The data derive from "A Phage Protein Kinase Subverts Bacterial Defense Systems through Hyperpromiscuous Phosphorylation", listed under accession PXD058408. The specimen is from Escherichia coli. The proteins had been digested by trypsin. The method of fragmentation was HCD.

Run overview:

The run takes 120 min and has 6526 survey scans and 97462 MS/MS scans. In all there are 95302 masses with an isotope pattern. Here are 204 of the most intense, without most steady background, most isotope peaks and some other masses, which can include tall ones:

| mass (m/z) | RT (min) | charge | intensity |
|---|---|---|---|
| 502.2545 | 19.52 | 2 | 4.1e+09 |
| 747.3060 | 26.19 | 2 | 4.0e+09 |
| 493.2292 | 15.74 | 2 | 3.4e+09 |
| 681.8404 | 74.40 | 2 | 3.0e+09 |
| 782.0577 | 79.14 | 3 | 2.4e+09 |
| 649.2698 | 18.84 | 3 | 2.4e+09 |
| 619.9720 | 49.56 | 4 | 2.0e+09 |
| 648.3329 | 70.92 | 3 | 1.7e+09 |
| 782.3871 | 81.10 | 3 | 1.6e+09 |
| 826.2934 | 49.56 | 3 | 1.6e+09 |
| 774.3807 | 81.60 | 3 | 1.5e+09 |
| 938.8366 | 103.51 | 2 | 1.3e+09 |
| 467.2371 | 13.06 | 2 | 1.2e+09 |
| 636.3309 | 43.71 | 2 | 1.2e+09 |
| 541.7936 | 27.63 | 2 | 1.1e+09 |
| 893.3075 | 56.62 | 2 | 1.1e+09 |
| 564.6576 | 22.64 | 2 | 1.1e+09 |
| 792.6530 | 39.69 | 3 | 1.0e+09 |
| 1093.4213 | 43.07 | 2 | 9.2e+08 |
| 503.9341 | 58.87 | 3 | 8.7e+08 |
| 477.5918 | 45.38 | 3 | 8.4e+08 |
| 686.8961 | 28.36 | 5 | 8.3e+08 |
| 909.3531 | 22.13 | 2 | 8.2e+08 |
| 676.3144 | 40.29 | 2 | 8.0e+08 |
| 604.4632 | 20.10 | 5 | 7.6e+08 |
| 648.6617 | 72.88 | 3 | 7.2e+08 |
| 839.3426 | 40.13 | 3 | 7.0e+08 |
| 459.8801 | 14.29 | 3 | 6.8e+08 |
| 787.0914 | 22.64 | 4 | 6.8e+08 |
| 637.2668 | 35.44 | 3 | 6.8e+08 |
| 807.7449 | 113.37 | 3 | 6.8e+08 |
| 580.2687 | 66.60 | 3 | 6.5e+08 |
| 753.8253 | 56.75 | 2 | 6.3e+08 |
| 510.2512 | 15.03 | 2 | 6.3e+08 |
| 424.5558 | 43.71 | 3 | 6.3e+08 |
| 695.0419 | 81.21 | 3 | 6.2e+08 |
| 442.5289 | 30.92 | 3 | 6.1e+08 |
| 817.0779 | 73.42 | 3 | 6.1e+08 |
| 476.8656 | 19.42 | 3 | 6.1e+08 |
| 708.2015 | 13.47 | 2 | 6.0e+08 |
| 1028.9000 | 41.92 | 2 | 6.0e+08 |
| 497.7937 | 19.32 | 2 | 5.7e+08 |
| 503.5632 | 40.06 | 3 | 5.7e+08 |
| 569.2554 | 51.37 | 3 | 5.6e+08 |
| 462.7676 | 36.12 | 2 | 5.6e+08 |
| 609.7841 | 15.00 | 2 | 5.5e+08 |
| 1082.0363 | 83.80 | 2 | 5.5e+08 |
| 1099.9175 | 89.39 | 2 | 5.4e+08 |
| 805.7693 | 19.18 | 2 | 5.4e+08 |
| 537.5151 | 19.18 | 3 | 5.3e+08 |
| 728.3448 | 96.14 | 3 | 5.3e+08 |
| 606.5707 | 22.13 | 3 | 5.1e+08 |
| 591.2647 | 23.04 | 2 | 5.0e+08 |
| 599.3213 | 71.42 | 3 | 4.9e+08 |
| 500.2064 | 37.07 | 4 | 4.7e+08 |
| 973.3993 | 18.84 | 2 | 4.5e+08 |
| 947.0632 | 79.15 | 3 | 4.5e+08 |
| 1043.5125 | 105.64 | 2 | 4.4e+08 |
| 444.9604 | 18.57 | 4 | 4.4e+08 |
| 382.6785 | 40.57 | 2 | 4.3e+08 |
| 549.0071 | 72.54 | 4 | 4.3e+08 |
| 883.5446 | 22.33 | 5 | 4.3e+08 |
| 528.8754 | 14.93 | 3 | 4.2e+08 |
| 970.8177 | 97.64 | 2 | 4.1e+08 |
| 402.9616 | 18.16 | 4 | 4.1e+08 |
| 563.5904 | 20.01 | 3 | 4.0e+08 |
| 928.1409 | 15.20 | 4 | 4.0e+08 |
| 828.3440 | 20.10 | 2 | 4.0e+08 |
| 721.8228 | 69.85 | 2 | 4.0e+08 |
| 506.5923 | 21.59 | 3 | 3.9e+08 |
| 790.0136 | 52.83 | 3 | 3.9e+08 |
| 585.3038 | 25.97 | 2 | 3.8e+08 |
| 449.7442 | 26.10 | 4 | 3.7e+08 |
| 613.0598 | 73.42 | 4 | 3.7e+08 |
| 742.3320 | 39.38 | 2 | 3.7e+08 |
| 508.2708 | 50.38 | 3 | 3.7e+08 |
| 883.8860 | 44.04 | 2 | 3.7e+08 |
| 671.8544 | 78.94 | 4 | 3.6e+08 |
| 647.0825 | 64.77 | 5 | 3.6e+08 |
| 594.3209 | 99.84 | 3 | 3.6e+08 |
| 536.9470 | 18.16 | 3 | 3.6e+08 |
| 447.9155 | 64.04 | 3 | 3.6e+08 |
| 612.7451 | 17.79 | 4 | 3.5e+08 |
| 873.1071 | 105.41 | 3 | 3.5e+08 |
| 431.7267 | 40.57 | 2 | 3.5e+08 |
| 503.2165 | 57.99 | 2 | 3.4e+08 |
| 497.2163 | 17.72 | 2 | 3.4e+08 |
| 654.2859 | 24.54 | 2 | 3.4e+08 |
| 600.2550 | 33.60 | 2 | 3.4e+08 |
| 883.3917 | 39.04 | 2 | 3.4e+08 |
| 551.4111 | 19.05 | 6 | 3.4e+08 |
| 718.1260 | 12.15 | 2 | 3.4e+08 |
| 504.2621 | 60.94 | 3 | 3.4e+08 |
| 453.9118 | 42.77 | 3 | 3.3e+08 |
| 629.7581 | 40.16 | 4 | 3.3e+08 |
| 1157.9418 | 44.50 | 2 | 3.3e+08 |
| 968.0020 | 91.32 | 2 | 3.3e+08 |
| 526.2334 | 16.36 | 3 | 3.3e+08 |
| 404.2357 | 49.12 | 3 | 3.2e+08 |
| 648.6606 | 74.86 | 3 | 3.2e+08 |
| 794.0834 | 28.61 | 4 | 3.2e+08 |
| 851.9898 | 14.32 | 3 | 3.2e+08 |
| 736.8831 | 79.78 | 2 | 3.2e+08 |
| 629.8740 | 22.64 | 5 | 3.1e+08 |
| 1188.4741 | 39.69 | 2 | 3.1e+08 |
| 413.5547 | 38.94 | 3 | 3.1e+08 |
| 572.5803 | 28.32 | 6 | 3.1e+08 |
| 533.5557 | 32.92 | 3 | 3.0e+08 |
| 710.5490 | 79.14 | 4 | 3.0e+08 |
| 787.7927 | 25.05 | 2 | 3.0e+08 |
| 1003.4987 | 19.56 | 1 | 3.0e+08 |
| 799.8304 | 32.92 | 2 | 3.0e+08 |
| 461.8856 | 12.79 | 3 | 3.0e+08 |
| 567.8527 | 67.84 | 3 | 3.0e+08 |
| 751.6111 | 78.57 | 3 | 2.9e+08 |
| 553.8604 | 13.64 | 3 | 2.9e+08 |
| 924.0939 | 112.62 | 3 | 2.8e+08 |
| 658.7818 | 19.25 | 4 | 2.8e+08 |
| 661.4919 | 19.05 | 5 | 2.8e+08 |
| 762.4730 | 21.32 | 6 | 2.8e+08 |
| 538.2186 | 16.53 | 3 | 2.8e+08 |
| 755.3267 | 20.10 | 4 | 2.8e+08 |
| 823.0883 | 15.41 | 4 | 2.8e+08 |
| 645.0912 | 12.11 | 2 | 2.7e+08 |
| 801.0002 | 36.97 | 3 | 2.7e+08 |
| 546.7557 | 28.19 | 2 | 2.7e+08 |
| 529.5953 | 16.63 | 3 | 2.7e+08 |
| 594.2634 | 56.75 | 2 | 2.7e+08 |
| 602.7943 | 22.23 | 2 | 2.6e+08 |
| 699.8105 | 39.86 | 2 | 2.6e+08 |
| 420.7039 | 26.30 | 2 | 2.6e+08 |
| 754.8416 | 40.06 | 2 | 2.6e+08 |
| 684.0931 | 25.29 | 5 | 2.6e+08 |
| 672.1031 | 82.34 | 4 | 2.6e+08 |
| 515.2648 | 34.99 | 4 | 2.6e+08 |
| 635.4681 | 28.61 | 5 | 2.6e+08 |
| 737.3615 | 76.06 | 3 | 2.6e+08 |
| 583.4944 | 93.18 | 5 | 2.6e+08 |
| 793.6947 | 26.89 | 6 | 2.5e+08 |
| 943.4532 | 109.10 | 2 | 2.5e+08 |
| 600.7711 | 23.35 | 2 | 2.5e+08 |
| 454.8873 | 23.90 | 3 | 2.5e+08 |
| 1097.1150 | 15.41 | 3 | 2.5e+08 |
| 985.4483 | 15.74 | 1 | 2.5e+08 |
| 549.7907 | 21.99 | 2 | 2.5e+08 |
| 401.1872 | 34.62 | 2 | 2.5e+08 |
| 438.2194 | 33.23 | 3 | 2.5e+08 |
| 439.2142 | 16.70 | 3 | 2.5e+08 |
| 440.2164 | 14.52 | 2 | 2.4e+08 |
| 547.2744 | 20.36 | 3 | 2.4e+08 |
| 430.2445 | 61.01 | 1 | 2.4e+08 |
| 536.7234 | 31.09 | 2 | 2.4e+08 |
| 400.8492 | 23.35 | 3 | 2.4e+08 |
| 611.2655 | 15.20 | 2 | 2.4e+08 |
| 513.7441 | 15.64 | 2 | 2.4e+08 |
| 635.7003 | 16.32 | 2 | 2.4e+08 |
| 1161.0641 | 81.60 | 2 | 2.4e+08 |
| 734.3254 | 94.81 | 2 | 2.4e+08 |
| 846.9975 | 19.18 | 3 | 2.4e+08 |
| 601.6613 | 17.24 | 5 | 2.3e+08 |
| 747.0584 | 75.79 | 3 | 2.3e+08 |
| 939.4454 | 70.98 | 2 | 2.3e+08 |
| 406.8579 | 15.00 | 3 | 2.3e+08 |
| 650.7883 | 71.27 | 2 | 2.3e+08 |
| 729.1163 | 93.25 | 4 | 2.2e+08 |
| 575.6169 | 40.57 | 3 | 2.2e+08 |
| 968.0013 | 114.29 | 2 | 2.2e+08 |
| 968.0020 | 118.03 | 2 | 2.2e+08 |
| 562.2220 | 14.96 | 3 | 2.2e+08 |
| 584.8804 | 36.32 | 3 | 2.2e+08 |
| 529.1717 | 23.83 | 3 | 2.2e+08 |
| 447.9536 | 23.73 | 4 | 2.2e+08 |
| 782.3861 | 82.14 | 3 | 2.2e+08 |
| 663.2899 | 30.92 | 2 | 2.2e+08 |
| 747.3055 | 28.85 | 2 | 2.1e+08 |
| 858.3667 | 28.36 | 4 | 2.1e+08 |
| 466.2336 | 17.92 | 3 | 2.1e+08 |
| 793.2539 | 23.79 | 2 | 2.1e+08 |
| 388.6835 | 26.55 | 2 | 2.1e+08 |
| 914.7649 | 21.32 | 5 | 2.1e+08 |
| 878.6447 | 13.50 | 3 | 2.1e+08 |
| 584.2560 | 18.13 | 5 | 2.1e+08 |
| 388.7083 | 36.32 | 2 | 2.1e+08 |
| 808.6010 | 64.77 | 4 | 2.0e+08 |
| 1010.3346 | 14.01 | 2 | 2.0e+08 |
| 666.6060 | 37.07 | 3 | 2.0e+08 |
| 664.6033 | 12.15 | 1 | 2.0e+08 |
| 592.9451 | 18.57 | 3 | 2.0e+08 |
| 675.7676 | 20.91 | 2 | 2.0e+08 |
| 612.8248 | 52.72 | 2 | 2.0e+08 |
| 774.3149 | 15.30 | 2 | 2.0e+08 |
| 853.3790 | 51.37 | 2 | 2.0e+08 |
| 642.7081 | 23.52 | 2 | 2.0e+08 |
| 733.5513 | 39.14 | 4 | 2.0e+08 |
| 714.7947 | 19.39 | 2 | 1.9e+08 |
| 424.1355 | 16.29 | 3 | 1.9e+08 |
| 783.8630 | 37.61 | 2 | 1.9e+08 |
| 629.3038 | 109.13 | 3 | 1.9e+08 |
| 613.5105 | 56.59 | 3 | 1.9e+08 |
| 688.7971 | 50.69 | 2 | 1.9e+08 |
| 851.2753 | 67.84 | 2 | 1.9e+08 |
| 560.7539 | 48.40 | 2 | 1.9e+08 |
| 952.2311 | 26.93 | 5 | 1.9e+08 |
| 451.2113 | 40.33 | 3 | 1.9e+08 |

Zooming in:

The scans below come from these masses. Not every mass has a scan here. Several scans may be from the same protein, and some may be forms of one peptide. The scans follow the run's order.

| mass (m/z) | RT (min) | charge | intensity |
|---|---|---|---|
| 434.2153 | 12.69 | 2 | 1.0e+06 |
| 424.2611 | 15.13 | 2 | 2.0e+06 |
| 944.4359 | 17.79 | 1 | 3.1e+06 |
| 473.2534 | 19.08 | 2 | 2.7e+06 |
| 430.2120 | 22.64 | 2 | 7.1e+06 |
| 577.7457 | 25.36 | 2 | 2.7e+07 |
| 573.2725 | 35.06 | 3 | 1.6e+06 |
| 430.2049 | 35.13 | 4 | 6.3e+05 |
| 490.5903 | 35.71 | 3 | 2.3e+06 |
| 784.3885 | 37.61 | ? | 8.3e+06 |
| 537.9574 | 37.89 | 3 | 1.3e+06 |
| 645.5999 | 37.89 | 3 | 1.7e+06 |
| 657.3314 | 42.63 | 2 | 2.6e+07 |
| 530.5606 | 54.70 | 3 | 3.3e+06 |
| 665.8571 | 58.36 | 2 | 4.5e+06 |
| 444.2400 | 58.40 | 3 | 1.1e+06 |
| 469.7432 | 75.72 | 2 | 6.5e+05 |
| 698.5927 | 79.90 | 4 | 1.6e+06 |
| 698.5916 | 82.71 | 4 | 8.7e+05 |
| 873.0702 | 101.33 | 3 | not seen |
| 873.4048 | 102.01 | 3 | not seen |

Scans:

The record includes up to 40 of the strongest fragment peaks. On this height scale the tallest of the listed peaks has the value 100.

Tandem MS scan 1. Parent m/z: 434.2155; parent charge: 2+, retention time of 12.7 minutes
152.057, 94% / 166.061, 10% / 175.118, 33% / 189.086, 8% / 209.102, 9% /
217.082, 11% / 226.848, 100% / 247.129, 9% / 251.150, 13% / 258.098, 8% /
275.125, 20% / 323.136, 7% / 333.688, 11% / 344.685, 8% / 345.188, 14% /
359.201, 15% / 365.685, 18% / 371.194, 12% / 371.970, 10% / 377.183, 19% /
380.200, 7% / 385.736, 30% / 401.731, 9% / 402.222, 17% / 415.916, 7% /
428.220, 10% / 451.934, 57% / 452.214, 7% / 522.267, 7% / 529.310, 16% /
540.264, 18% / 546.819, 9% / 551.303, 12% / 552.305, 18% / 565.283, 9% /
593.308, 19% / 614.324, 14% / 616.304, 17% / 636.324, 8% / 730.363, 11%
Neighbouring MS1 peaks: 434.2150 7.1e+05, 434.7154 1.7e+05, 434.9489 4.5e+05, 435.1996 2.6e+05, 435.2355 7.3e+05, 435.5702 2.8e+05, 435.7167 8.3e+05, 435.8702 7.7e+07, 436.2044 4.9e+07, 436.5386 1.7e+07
Peaks accounted for: 522.267 is y4 | 593.308 is y5 | 730.363 is y6 | 365.685 is y6(2+) | 275.125 is b2 | 247.129 is a2
First choice: HHAFNNK, 65%; else HHM[+15.9949]ITGR, 5%
Source protein: Regulator of sigma E protease (rseP, P0AEH2), if the peptide is right

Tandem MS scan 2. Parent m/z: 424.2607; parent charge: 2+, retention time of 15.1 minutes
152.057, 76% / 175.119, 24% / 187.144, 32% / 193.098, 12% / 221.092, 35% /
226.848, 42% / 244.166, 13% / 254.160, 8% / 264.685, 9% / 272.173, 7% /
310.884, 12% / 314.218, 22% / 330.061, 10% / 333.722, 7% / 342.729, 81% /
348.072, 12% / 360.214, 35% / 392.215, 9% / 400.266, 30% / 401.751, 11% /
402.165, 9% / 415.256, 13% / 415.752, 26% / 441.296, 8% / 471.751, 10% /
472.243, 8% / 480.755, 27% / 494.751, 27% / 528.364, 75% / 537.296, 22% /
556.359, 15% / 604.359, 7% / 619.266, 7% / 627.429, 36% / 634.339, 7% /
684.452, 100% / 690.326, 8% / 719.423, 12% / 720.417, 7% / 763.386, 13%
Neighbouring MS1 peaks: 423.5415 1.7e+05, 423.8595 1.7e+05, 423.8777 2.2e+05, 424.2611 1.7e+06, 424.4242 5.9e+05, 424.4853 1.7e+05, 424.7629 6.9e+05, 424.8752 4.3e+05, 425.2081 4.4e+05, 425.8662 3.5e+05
Peaks accounted for: 244.166 is y2 | 400.266 is y3 | 528.364 is y4 | 264.685 is y4(2+) | 627.429 is y5 | 314.218 is y5(2+) | 684.452 is y6 | 342.729 is y6(2+) | 221.092 is b2 | 604.359 is b5 | 193.098 is a2 | 415.256 is precursor-H2O(2+) | 415.752 is precursor-NH3(2+) | 254.160 is int RP | 441.296 is int GVKR
First choice: YGVKRPK, 99%
Source protein: Small ribosomal subunit protein uS12 (rpsL, P0A7S5)

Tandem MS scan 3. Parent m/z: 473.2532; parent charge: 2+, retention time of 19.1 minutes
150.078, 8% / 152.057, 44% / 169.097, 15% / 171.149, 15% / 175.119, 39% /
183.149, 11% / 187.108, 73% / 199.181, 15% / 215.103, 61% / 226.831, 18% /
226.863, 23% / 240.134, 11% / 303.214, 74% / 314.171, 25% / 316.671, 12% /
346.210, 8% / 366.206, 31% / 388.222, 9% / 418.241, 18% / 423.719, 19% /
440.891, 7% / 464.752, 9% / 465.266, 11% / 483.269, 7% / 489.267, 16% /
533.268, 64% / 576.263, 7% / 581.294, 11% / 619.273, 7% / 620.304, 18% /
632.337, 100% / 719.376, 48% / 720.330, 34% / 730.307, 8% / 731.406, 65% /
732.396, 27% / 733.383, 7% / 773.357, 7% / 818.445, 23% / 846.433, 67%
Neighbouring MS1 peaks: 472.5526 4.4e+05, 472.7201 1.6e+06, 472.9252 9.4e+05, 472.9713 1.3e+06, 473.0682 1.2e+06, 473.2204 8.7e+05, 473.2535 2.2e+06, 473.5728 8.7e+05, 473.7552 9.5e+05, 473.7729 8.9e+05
Peaks accounted for: 175.119 is y1 | 303.214 is y2 | 418.241 is y3 | 533.268 is y4 | 632.337 is y5 | 316.671 is y5(2+) | 731.406 is y6 | 366.206 is y6(2+) | 846.433 is y7 | 423.719 is y7(2+) | 215.103 is b2 | 314.171 is b3 | 187.108 is a2
First choice: VDVVDDKR, 99%
Source protein: Cysteine--tRNA ligase (cysS, P21888)
Looks chimeric with: KVVMTGPSK [z=2] - 388.222 is y4 | 489.267 is y5 | 620.304 is y6 | 719.376 is y7 | 818.445 is y8

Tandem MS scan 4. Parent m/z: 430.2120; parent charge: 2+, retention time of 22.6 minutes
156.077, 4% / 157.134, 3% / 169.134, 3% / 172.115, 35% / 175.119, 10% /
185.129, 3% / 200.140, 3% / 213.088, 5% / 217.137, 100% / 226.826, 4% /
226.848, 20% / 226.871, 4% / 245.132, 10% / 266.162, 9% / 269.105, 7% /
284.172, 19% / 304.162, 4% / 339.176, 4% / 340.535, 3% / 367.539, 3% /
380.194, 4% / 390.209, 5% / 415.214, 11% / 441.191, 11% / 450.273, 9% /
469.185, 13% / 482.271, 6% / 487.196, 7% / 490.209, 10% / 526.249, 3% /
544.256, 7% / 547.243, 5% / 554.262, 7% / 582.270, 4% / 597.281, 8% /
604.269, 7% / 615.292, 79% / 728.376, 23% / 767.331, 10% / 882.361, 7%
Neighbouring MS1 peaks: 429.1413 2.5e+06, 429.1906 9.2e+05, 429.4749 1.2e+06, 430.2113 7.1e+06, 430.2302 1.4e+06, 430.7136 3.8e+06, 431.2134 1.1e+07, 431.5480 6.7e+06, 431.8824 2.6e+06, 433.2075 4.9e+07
Peaks accounted for: 284.172 is y2 | 415.214 is y3 | 544.256 is y4 | 615.292 is y5 | 728.376 is y6 | 245.132 is b2 | 266.162 is y2-H2O | 526.249 is y4-H2O | 597.281 is y5-H2O | 217.137 is a2 | 157.134 is int IA-CO | 185.129 is int IA | 269.105 is int MH | 469.185 is int AEMH
First choice: MIAEMHK, 99%
Source protein: Cysteine--tRNA ligase (cysS, P21888)

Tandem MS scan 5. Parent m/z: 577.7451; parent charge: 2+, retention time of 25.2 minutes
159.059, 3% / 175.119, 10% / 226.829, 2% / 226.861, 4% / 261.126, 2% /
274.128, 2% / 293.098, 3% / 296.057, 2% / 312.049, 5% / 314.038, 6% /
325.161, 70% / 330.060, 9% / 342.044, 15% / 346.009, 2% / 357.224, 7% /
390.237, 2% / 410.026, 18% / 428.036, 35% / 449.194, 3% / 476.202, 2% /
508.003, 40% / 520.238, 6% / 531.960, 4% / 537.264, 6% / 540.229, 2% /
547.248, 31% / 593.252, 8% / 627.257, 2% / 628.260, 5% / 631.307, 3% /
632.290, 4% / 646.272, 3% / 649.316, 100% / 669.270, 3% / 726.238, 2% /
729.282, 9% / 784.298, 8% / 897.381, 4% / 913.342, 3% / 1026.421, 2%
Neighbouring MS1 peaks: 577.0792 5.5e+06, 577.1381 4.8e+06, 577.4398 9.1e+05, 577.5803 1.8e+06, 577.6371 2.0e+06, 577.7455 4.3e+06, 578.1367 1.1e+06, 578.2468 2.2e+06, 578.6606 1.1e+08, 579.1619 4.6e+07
Peaks accounted for: 390.237 is y4 | 913.342 is y6 | 1026.421 is y7 | 540.229 is y8-H2O(2+)
First choice: GALDC[+305.0682]SGVK, 35%
Source protein: Small ribosomal subunit protein uS12 (rpsL, P0A7S5), if the peptide is right

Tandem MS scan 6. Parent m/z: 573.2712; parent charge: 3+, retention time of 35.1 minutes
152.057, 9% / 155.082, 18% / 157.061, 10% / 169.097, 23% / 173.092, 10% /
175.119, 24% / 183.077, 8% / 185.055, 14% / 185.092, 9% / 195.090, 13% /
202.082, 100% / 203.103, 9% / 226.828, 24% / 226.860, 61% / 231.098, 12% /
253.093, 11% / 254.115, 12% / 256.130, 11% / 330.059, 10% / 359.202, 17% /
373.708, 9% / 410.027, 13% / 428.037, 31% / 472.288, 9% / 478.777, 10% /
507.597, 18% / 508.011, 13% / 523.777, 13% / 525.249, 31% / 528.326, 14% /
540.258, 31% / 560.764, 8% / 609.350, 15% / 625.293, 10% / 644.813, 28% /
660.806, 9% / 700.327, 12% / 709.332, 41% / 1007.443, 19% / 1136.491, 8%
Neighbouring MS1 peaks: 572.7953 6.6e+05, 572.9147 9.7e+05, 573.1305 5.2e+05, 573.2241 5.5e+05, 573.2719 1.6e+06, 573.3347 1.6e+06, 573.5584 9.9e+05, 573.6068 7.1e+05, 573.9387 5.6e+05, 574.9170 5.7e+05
Peaks accounted for: 175.119 is y1 | 528.326 is y4 | 1007.443 is y6 | 1136.491 is y7 | 625.293 is y8(2+) | 660.806 is y9(2+) | 709.332 is y10(2+) | 202.082 is b2 | 700.327 is y10-H2O(2+) | 185.055 is b2-NH3
First choice: SNVPALEAC[+305.0682]PQKR, 90%
Source protein: Small ribosomal subunit protein uS12 (rpsL, P0A7S5)

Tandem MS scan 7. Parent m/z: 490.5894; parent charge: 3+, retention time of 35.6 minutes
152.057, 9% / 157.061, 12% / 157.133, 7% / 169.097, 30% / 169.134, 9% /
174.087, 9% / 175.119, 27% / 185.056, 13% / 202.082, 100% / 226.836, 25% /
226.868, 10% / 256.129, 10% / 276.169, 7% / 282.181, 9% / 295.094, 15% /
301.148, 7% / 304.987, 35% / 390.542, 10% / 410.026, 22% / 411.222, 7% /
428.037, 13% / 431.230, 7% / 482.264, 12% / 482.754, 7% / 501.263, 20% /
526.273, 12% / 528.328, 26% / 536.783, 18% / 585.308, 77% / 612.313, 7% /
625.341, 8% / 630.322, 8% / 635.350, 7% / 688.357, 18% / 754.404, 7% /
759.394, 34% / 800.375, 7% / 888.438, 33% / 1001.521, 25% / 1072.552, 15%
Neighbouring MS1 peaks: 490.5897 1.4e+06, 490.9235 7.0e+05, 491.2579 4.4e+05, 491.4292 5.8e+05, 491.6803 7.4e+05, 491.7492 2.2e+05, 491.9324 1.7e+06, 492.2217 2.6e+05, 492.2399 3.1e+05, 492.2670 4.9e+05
Compared with scan 6, the neutral mass is about 248.05 Da lighter. Shared peaks include scan 6's b2, y1 and y4. Shifted by that mass, divided by the ion's charge: that scan's y6 to 759.394, y7 to 888.438, y8(2+) to 501.263, y9(2+) to 536.783, y10(2+) to 585.308.
Peaks accounted for: 175.119 is y1 | 528.328 is y4 | 688.357 is y5 | 759.394 is y6 | 888.438 is y7 | 1001.521 is y8 | 501.263 is y8(2+) | 1072.552 is y9 | 536.783 is y9(2+) | 585.308 is y10(2+) | 390.542 is y10(3+) | 202.082 is b2 | 301.148 is b3 | 185.056 is b2-NH3 | 174.087 is a2 | 169.097 is int PA | 282.181 is int PAL | 411.222 is int PALE | 482.264 is int PALEA
First choice: SNVPALEAC[+57.0215]PQKR, 99%
Source protein: Small ribosomal subunit protein uS12 (rpsL, P0A7S5)

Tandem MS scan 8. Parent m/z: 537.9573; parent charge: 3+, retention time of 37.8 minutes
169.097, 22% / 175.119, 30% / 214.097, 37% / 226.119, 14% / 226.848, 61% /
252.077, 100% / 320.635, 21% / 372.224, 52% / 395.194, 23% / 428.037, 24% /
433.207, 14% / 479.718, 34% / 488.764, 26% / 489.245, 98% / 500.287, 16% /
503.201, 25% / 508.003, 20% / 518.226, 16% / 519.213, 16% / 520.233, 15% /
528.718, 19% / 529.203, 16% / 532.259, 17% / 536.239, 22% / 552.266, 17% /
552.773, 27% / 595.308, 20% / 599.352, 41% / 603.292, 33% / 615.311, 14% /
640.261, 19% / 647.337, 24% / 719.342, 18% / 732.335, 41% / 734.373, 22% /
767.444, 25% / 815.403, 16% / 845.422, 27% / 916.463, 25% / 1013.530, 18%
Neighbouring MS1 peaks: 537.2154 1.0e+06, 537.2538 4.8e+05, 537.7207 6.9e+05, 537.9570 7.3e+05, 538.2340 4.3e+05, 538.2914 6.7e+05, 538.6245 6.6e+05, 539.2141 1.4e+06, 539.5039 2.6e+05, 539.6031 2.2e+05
Peaks accounted for: 372.224 is y3 | 532.259 is y4 | 603.292 is y5 | 732.335 is y6 | 845.422 is y7 | 916.463 is y8 | 500.287 is b5 | 599.352 is b6 | 767.444 is b8
First choice: VAKSNVPALEAC[+57.0215]PQK, 99%
Source protein: Small ribosomal subunit protein uS12 (rpsL, P0A7S5)

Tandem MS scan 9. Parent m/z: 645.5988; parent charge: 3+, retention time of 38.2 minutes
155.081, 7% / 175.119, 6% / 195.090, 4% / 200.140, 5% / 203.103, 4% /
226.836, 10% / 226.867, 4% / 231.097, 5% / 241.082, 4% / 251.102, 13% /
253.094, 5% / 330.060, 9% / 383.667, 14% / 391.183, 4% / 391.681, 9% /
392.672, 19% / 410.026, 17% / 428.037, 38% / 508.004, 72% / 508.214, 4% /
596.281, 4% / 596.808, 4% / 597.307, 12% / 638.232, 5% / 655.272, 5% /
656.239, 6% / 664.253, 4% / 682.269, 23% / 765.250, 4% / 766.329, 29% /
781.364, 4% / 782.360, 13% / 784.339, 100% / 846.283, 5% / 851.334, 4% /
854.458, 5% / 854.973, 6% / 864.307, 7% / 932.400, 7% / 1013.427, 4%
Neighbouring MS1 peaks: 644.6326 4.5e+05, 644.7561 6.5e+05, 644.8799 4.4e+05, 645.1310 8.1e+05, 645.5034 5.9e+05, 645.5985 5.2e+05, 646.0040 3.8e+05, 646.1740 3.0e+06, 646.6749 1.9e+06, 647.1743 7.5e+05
Peaks accounted for: 175.119 is y1 | 1013.427 is y9 | 851.334 is b7 | 766.329 is y7-NH3 | 383.667 is y7-NH3(2+)
First choice: HYFSSNDADDGDTTYAR, 60%
Source protein: Putative outer membrane porin protein NmpC (nmpC, P21420), if the peptide is right

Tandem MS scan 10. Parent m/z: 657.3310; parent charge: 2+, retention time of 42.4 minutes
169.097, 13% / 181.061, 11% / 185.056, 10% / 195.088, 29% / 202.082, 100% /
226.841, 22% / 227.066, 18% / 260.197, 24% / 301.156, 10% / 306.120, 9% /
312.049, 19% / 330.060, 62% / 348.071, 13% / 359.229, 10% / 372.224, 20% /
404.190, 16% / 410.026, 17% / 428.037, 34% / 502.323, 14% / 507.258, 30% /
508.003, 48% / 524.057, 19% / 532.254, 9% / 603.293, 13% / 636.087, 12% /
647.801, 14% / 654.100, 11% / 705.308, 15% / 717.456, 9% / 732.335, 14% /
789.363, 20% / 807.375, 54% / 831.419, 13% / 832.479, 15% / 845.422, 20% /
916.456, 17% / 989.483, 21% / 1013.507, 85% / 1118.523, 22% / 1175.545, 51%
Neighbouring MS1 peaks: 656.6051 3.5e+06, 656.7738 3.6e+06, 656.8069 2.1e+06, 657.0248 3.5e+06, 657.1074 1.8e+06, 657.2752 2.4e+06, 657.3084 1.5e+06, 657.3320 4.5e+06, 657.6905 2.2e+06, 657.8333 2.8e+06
Against scan 7, this peptide measures about 156.10 Da lighter. The peaks in common include scan 7's b2. Shifted by that mass: that scan's y4 to 372.224 (y3 here), y5 to 532.254 (y4 here), y6 to 603.293 (y5 here), y7 to 732.335 (y6 here), y8 to 845.422 (y7 here).
Peaks accounted for: 372.224 is y3 | 532.254 is y4 | 603.293 is y5 | 732.335 is y6 | 845.422 is y7 | 916.456 is y8 | 1013.507 is y9 | 507.258 is y9(2+) | 202.082 is b2 | 185.056 is b2-NH3
First choice: SNVPALEAC[+57.0215]PQK, 99%
Source protein: Small ribosomal subunit protein uS12 (rpsL, P0A7S5)

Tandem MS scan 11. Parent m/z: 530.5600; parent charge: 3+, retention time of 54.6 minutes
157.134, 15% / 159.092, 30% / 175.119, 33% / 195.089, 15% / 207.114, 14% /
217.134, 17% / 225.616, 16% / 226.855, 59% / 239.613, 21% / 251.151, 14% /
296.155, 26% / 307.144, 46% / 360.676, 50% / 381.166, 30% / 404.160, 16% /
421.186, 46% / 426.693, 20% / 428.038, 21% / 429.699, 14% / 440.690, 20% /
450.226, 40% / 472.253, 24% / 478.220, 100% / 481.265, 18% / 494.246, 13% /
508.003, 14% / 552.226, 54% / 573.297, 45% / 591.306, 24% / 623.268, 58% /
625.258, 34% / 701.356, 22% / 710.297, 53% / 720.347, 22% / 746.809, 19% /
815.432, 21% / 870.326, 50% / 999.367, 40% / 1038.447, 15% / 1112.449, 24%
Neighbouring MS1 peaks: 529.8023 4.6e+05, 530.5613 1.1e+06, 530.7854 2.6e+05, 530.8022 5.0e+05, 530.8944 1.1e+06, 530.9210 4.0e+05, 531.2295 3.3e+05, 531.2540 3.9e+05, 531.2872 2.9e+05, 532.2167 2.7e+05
Peaks accounted for: 307.144 is y2 | 421.186 is y3 | 552.226 is y4 | 623.268 is y5 | 710.297 is y6 | 870.326 is y7 | 999.367 is y8 | 1112.449 is y9 | 625.258 is y10(2+) | 746.809 is y12(2+) | 478.220 is b4 | 239.613 is b4(2+) | 591.306 is b5 | 296.155 is b5(2+) | 720.347 is b6 | 360.676 is b6(2+) | 440.690 is b7(2+) | 1038.447 is b9 | 404.160 is y3-NH3 | 573.297 is b5-H2O | 450.226 is a4 | 251.151 is int HI | 381.166 is int GWH | 159.092 is immonium W
First choice: PGWHIEC[+57.0215]SAMNC[+57.0215]K, 99%
Source protein: Cysteine--tRNA ligase (cysS, P21888)

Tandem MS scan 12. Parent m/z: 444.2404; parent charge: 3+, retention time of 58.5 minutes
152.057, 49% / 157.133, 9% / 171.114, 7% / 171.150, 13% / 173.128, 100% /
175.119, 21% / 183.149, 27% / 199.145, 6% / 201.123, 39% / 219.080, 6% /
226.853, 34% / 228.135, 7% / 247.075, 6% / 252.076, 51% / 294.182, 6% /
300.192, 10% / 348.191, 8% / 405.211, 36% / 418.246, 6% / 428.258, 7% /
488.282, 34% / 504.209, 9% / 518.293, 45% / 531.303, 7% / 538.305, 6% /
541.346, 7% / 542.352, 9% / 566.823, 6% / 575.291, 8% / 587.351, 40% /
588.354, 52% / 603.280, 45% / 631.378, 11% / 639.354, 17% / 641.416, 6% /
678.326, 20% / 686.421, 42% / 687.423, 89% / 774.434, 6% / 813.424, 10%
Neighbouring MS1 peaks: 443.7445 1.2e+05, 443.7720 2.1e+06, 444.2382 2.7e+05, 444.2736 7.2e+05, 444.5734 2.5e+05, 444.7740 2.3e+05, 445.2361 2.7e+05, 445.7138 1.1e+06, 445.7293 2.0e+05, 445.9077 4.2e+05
Peaks accounted for: 348.191 is y4 | 405.211 is y5 | 518.293 is y6 | 631.378 is y7 | 504.209 is b4 | 603.280 is b5 | 813.424 is b7 | 575.291 is a5
First choice: KMEDVPIIGGGSK, 99%
Looks chimeric with: SIVVAIER [z=2] - 175.119 is y1 | 201.123 is b2 | 300.192 is b3 | 488.282 is y4 | 587.351 is y5 | 686.421 is y6

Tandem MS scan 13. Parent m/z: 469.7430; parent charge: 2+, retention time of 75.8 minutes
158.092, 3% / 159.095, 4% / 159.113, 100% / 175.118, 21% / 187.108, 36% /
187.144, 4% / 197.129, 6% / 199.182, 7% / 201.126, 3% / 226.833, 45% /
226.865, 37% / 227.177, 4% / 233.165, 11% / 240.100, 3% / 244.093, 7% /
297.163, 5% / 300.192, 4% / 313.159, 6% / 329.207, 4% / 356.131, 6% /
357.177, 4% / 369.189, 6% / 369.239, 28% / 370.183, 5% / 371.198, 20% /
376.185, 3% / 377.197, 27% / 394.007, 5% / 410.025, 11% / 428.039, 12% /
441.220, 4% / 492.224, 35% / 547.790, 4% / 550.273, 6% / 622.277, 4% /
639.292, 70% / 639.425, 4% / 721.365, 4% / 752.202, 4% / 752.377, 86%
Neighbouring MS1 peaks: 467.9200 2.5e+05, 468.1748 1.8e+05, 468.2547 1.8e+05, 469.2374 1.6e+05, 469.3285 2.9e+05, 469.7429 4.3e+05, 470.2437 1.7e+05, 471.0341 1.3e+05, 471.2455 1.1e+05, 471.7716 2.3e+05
Peaks accounted for: 175.118 is y1 | 377.197 is y3 | 492.224 is y4 | 639.292 is y5 | 752.377 is y6 | 187.108 is b2 | 300.192 is b3 | 158.092 is y1-NH3 | 159.113 is a2 | 376.185 is int LFD
First choice: SVLFDMAR, 99%
Source protein: Cysteine--tRNA ligase (cysS, P21888)

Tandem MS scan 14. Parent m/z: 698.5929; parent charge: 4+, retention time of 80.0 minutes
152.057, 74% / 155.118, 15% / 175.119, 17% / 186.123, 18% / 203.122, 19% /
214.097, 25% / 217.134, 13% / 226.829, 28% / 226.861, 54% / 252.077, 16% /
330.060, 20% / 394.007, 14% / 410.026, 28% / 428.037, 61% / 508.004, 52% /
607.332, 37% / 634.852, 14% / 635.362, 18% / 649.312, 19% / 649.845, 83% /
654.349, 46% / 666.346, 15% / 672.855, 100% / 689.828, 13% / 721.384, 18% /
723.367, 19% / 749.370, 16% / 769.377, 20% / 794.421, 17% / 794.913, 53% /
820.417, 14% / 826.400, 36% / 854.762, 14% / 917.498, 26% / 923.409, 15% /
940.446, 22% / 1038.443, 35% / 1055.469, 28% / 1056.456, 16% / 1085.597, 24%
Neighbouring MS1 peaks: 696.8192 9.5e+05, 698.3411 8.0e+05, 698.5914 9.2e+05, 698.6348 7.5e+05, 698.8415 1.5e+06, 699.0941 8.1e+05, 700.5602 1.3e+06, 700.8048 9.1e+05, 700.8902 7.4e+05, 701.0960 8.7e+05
Peaks accounted for: 654.349 is y6 | 769.377 is y7 | 826.400 is y8 | 940.446 is y9 | 1055.469 is y10 | 186.123 is b2 | 607.332 is b11(2+) | 672.855 is b12(2+) | 721.384 is b13(2+) | 794.913 is b14(2+) | 923.409 is y9-NH3 | 1038.443 is y10-NH3
First choice: GKKPLKPYEGDMPFFDNGDGTTTFK isolated at M+1, 90%

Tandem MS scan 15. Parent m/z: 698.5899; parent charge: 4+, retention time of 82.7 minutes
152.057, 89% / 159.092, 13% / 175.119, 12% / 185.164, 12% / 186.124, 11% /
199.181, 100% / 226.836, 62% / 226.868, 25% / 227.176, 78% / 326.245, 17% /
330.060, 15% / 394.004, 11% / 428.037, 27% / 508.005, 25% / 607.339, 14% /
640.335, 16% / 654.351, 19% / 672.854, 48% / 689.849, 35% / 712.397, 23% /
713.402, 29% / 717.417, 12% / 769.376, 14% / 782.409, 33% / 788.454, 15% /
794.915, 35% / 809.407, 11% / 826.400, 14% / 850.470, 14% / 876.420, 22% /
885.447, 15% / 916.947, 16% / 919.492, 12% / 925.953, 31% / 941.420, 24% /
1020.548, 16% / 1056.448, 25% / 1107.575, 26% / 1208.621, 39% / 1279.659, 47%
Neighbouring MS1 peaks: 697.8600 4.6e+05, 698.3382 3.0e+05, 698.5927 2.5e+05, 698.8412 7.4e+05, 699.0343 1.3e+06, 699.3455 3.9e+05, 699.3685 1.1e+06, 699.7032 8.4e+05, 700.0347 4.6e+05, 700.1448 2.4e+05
Peaks accounted for: 654.351 is y6 | 769.376 is y7 | 826.400 is y8 | 941.420 is y9 | 1056.448 is y10 | 186.124 is b2 | 607.339 is b11(2+) | 672.854 is b12(2+) | 794.915 is b14(2+) | 925.953 is b16(2+) | 916.947 is b16-H2O(2+)
First choice: GKKPLKPYEGDMPFFDN[+0.9840]GDGTTTFK, 90%

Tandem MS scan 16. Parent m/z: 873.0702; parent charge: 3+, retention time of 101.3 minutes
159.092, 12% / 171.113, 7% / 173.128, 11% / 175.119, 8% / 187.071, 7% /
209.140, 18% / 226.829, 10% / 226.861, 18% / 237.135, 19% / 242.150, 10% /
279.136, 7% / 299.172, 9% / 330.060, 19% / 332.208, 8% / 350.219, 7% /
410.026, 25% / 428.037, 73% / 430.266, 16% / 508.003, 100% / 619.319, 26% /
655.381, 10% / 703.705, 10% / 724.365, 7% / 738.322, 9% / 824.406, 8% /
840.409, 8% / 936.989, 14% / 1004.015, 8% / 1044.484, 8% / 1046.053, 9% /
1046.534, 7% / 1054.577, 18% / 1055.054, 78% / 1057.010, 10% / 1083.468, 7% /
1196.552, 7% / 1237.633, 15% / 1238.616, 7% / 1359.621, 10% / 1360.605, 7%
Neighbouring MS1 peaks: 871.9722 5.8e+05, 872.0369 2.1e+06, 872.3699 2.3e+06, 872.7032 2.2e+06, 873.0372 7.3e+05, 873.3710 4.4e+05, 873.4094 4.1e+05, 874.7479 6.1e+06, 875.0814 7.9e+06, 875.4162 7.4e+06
Peaks accounted for: 175.119 is y1 | 724.365 is y6 | 1083.468 is y9 | 1196.552 is y10 | 1359.621 is y11 | 1044.484 is y17(2+) | 187.071 is b2 | 619.319 is y5-H2O
First choice: ADETIDVYTHIYLDEDSGEYLR, 90%

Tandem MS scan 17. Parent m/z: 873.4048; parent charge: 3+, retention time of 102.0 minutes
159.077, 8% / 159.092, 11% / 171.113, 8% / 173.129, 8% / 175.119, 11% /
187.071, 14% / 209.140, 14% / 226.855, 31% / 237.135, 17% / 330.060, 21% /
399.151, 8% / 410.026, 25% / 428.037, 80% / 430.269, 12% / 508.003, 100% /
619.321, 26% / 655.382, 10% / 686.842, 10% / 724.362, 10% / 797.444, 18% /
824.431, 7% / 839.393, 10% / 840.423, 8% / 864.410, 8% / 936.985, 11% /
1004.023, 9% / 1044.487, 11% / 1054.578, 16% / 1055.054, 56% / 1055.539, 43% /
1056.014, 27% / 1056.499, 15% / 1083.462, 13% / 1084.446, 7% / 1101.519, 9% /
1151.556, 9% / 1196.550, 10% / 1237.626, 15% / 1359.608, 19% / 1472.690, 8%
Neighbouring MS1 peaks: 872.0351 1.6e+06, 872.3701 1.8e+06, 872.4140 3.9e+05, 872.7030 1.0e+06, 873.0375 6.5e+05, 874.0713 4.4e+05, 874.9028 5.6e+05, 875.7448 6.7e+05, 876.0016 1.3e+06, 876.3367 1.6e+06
Peaks accounted for: 175.119 is y1 | 724.362 is y6 | 839.393 is y7 | 1083.462 is y9 | 1196.550 is y10 | 1359.608 is y11 | 1472.690 is y12 | 1044.487 is y17(2+) | 1151.556 is y19(2+) | 187.071 is b2 | 619.321 is y5-H2O | 399.151 is b4-H2O | 159.077 is a2
First choice: ADETIDVYTHIYLDEDSGEYLR isolated at M+1, 90%

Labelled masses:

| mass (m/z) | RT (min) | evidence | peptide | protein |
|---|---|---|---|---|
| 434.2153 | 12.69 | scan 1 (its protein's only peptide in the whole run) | HHAFNNK (uncertain) | rseP, if the peptide is right (rests on one peptide) |
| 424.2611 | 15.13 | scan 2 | YGVKRPK | rpsL |
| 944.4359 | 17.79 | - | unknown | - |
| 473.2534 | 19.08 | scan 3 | VDVVDDKR | cysS |
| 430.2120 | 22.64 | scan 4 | MIAEMHK | cysS |
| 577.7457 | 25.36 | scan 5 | GALDC[+305.0682]SGVK (only a guess) | rpsL, if the peptide is right |
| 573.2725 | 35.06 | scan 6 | SNVPALEAC[+305.0682]PQKR | rpsL |
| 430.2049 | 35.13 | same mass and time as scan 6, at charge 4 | SNVPALEAC[+305.0682]PQKR | rpsL |
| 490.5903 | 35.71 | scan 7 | SNVPALEAC[+57.0215]PQKR | rpsL |
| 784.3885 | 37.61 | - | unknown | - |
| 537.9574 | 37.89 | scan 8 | VAKSNVPALEAC[+57.0215]PQK | rpsL |
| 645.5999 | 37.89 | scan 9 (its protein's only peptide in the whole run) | HYFSSNDADDGDTTYAR (uncertain) | nmpC, if the peptide is right (rests on one peptide) |
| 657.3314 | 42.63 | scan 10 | SNVPALEAC[+57.0215]PQK | rpsL |
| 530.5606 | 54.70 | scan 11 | PGWHIEC[+57.0215]SAMNC[+57.0215]K | cysS |
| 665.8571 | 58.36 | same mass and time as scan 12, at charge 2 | KMEDVPIIGGGSK | - |
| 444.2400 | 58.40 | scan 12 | KMEDVPIIGGGSK | - |
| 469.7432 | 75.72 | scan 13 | SVLFDMAR | cysS |
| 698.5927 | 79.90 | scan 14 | GKKPLKPYEGDMPFFDNGDGTTTFK isolated at M+1 | - |
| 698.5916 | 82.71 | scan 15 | GKKPLKPYEGDMPFFDN[+0.9840]GDGTTTFK | - |
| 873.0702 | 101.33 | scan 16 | ADETIDVYTHIYLDEDSGEYLR | - |
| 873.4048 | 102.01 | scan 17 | ADETIDVYTHIYLDEDSGEYLR isolated at M+1 | - |

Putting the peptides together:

- Scans 2, 6, 7, 8 and 10: 4 peptides of Small ribosomal subunit protein uS12 (rpsL, P0A7S5). These scans cover residues 16-31 and 117-123 of its 124 residues. Scan 5 may belong here too.
- Scans 3, 4, 11 and 13: 4 peptides of Cysteine--tRNA ligase (cysS, P21888). These scans cover residues 92-98, 169-176, 203-215 and 357-364 of its 461 residues.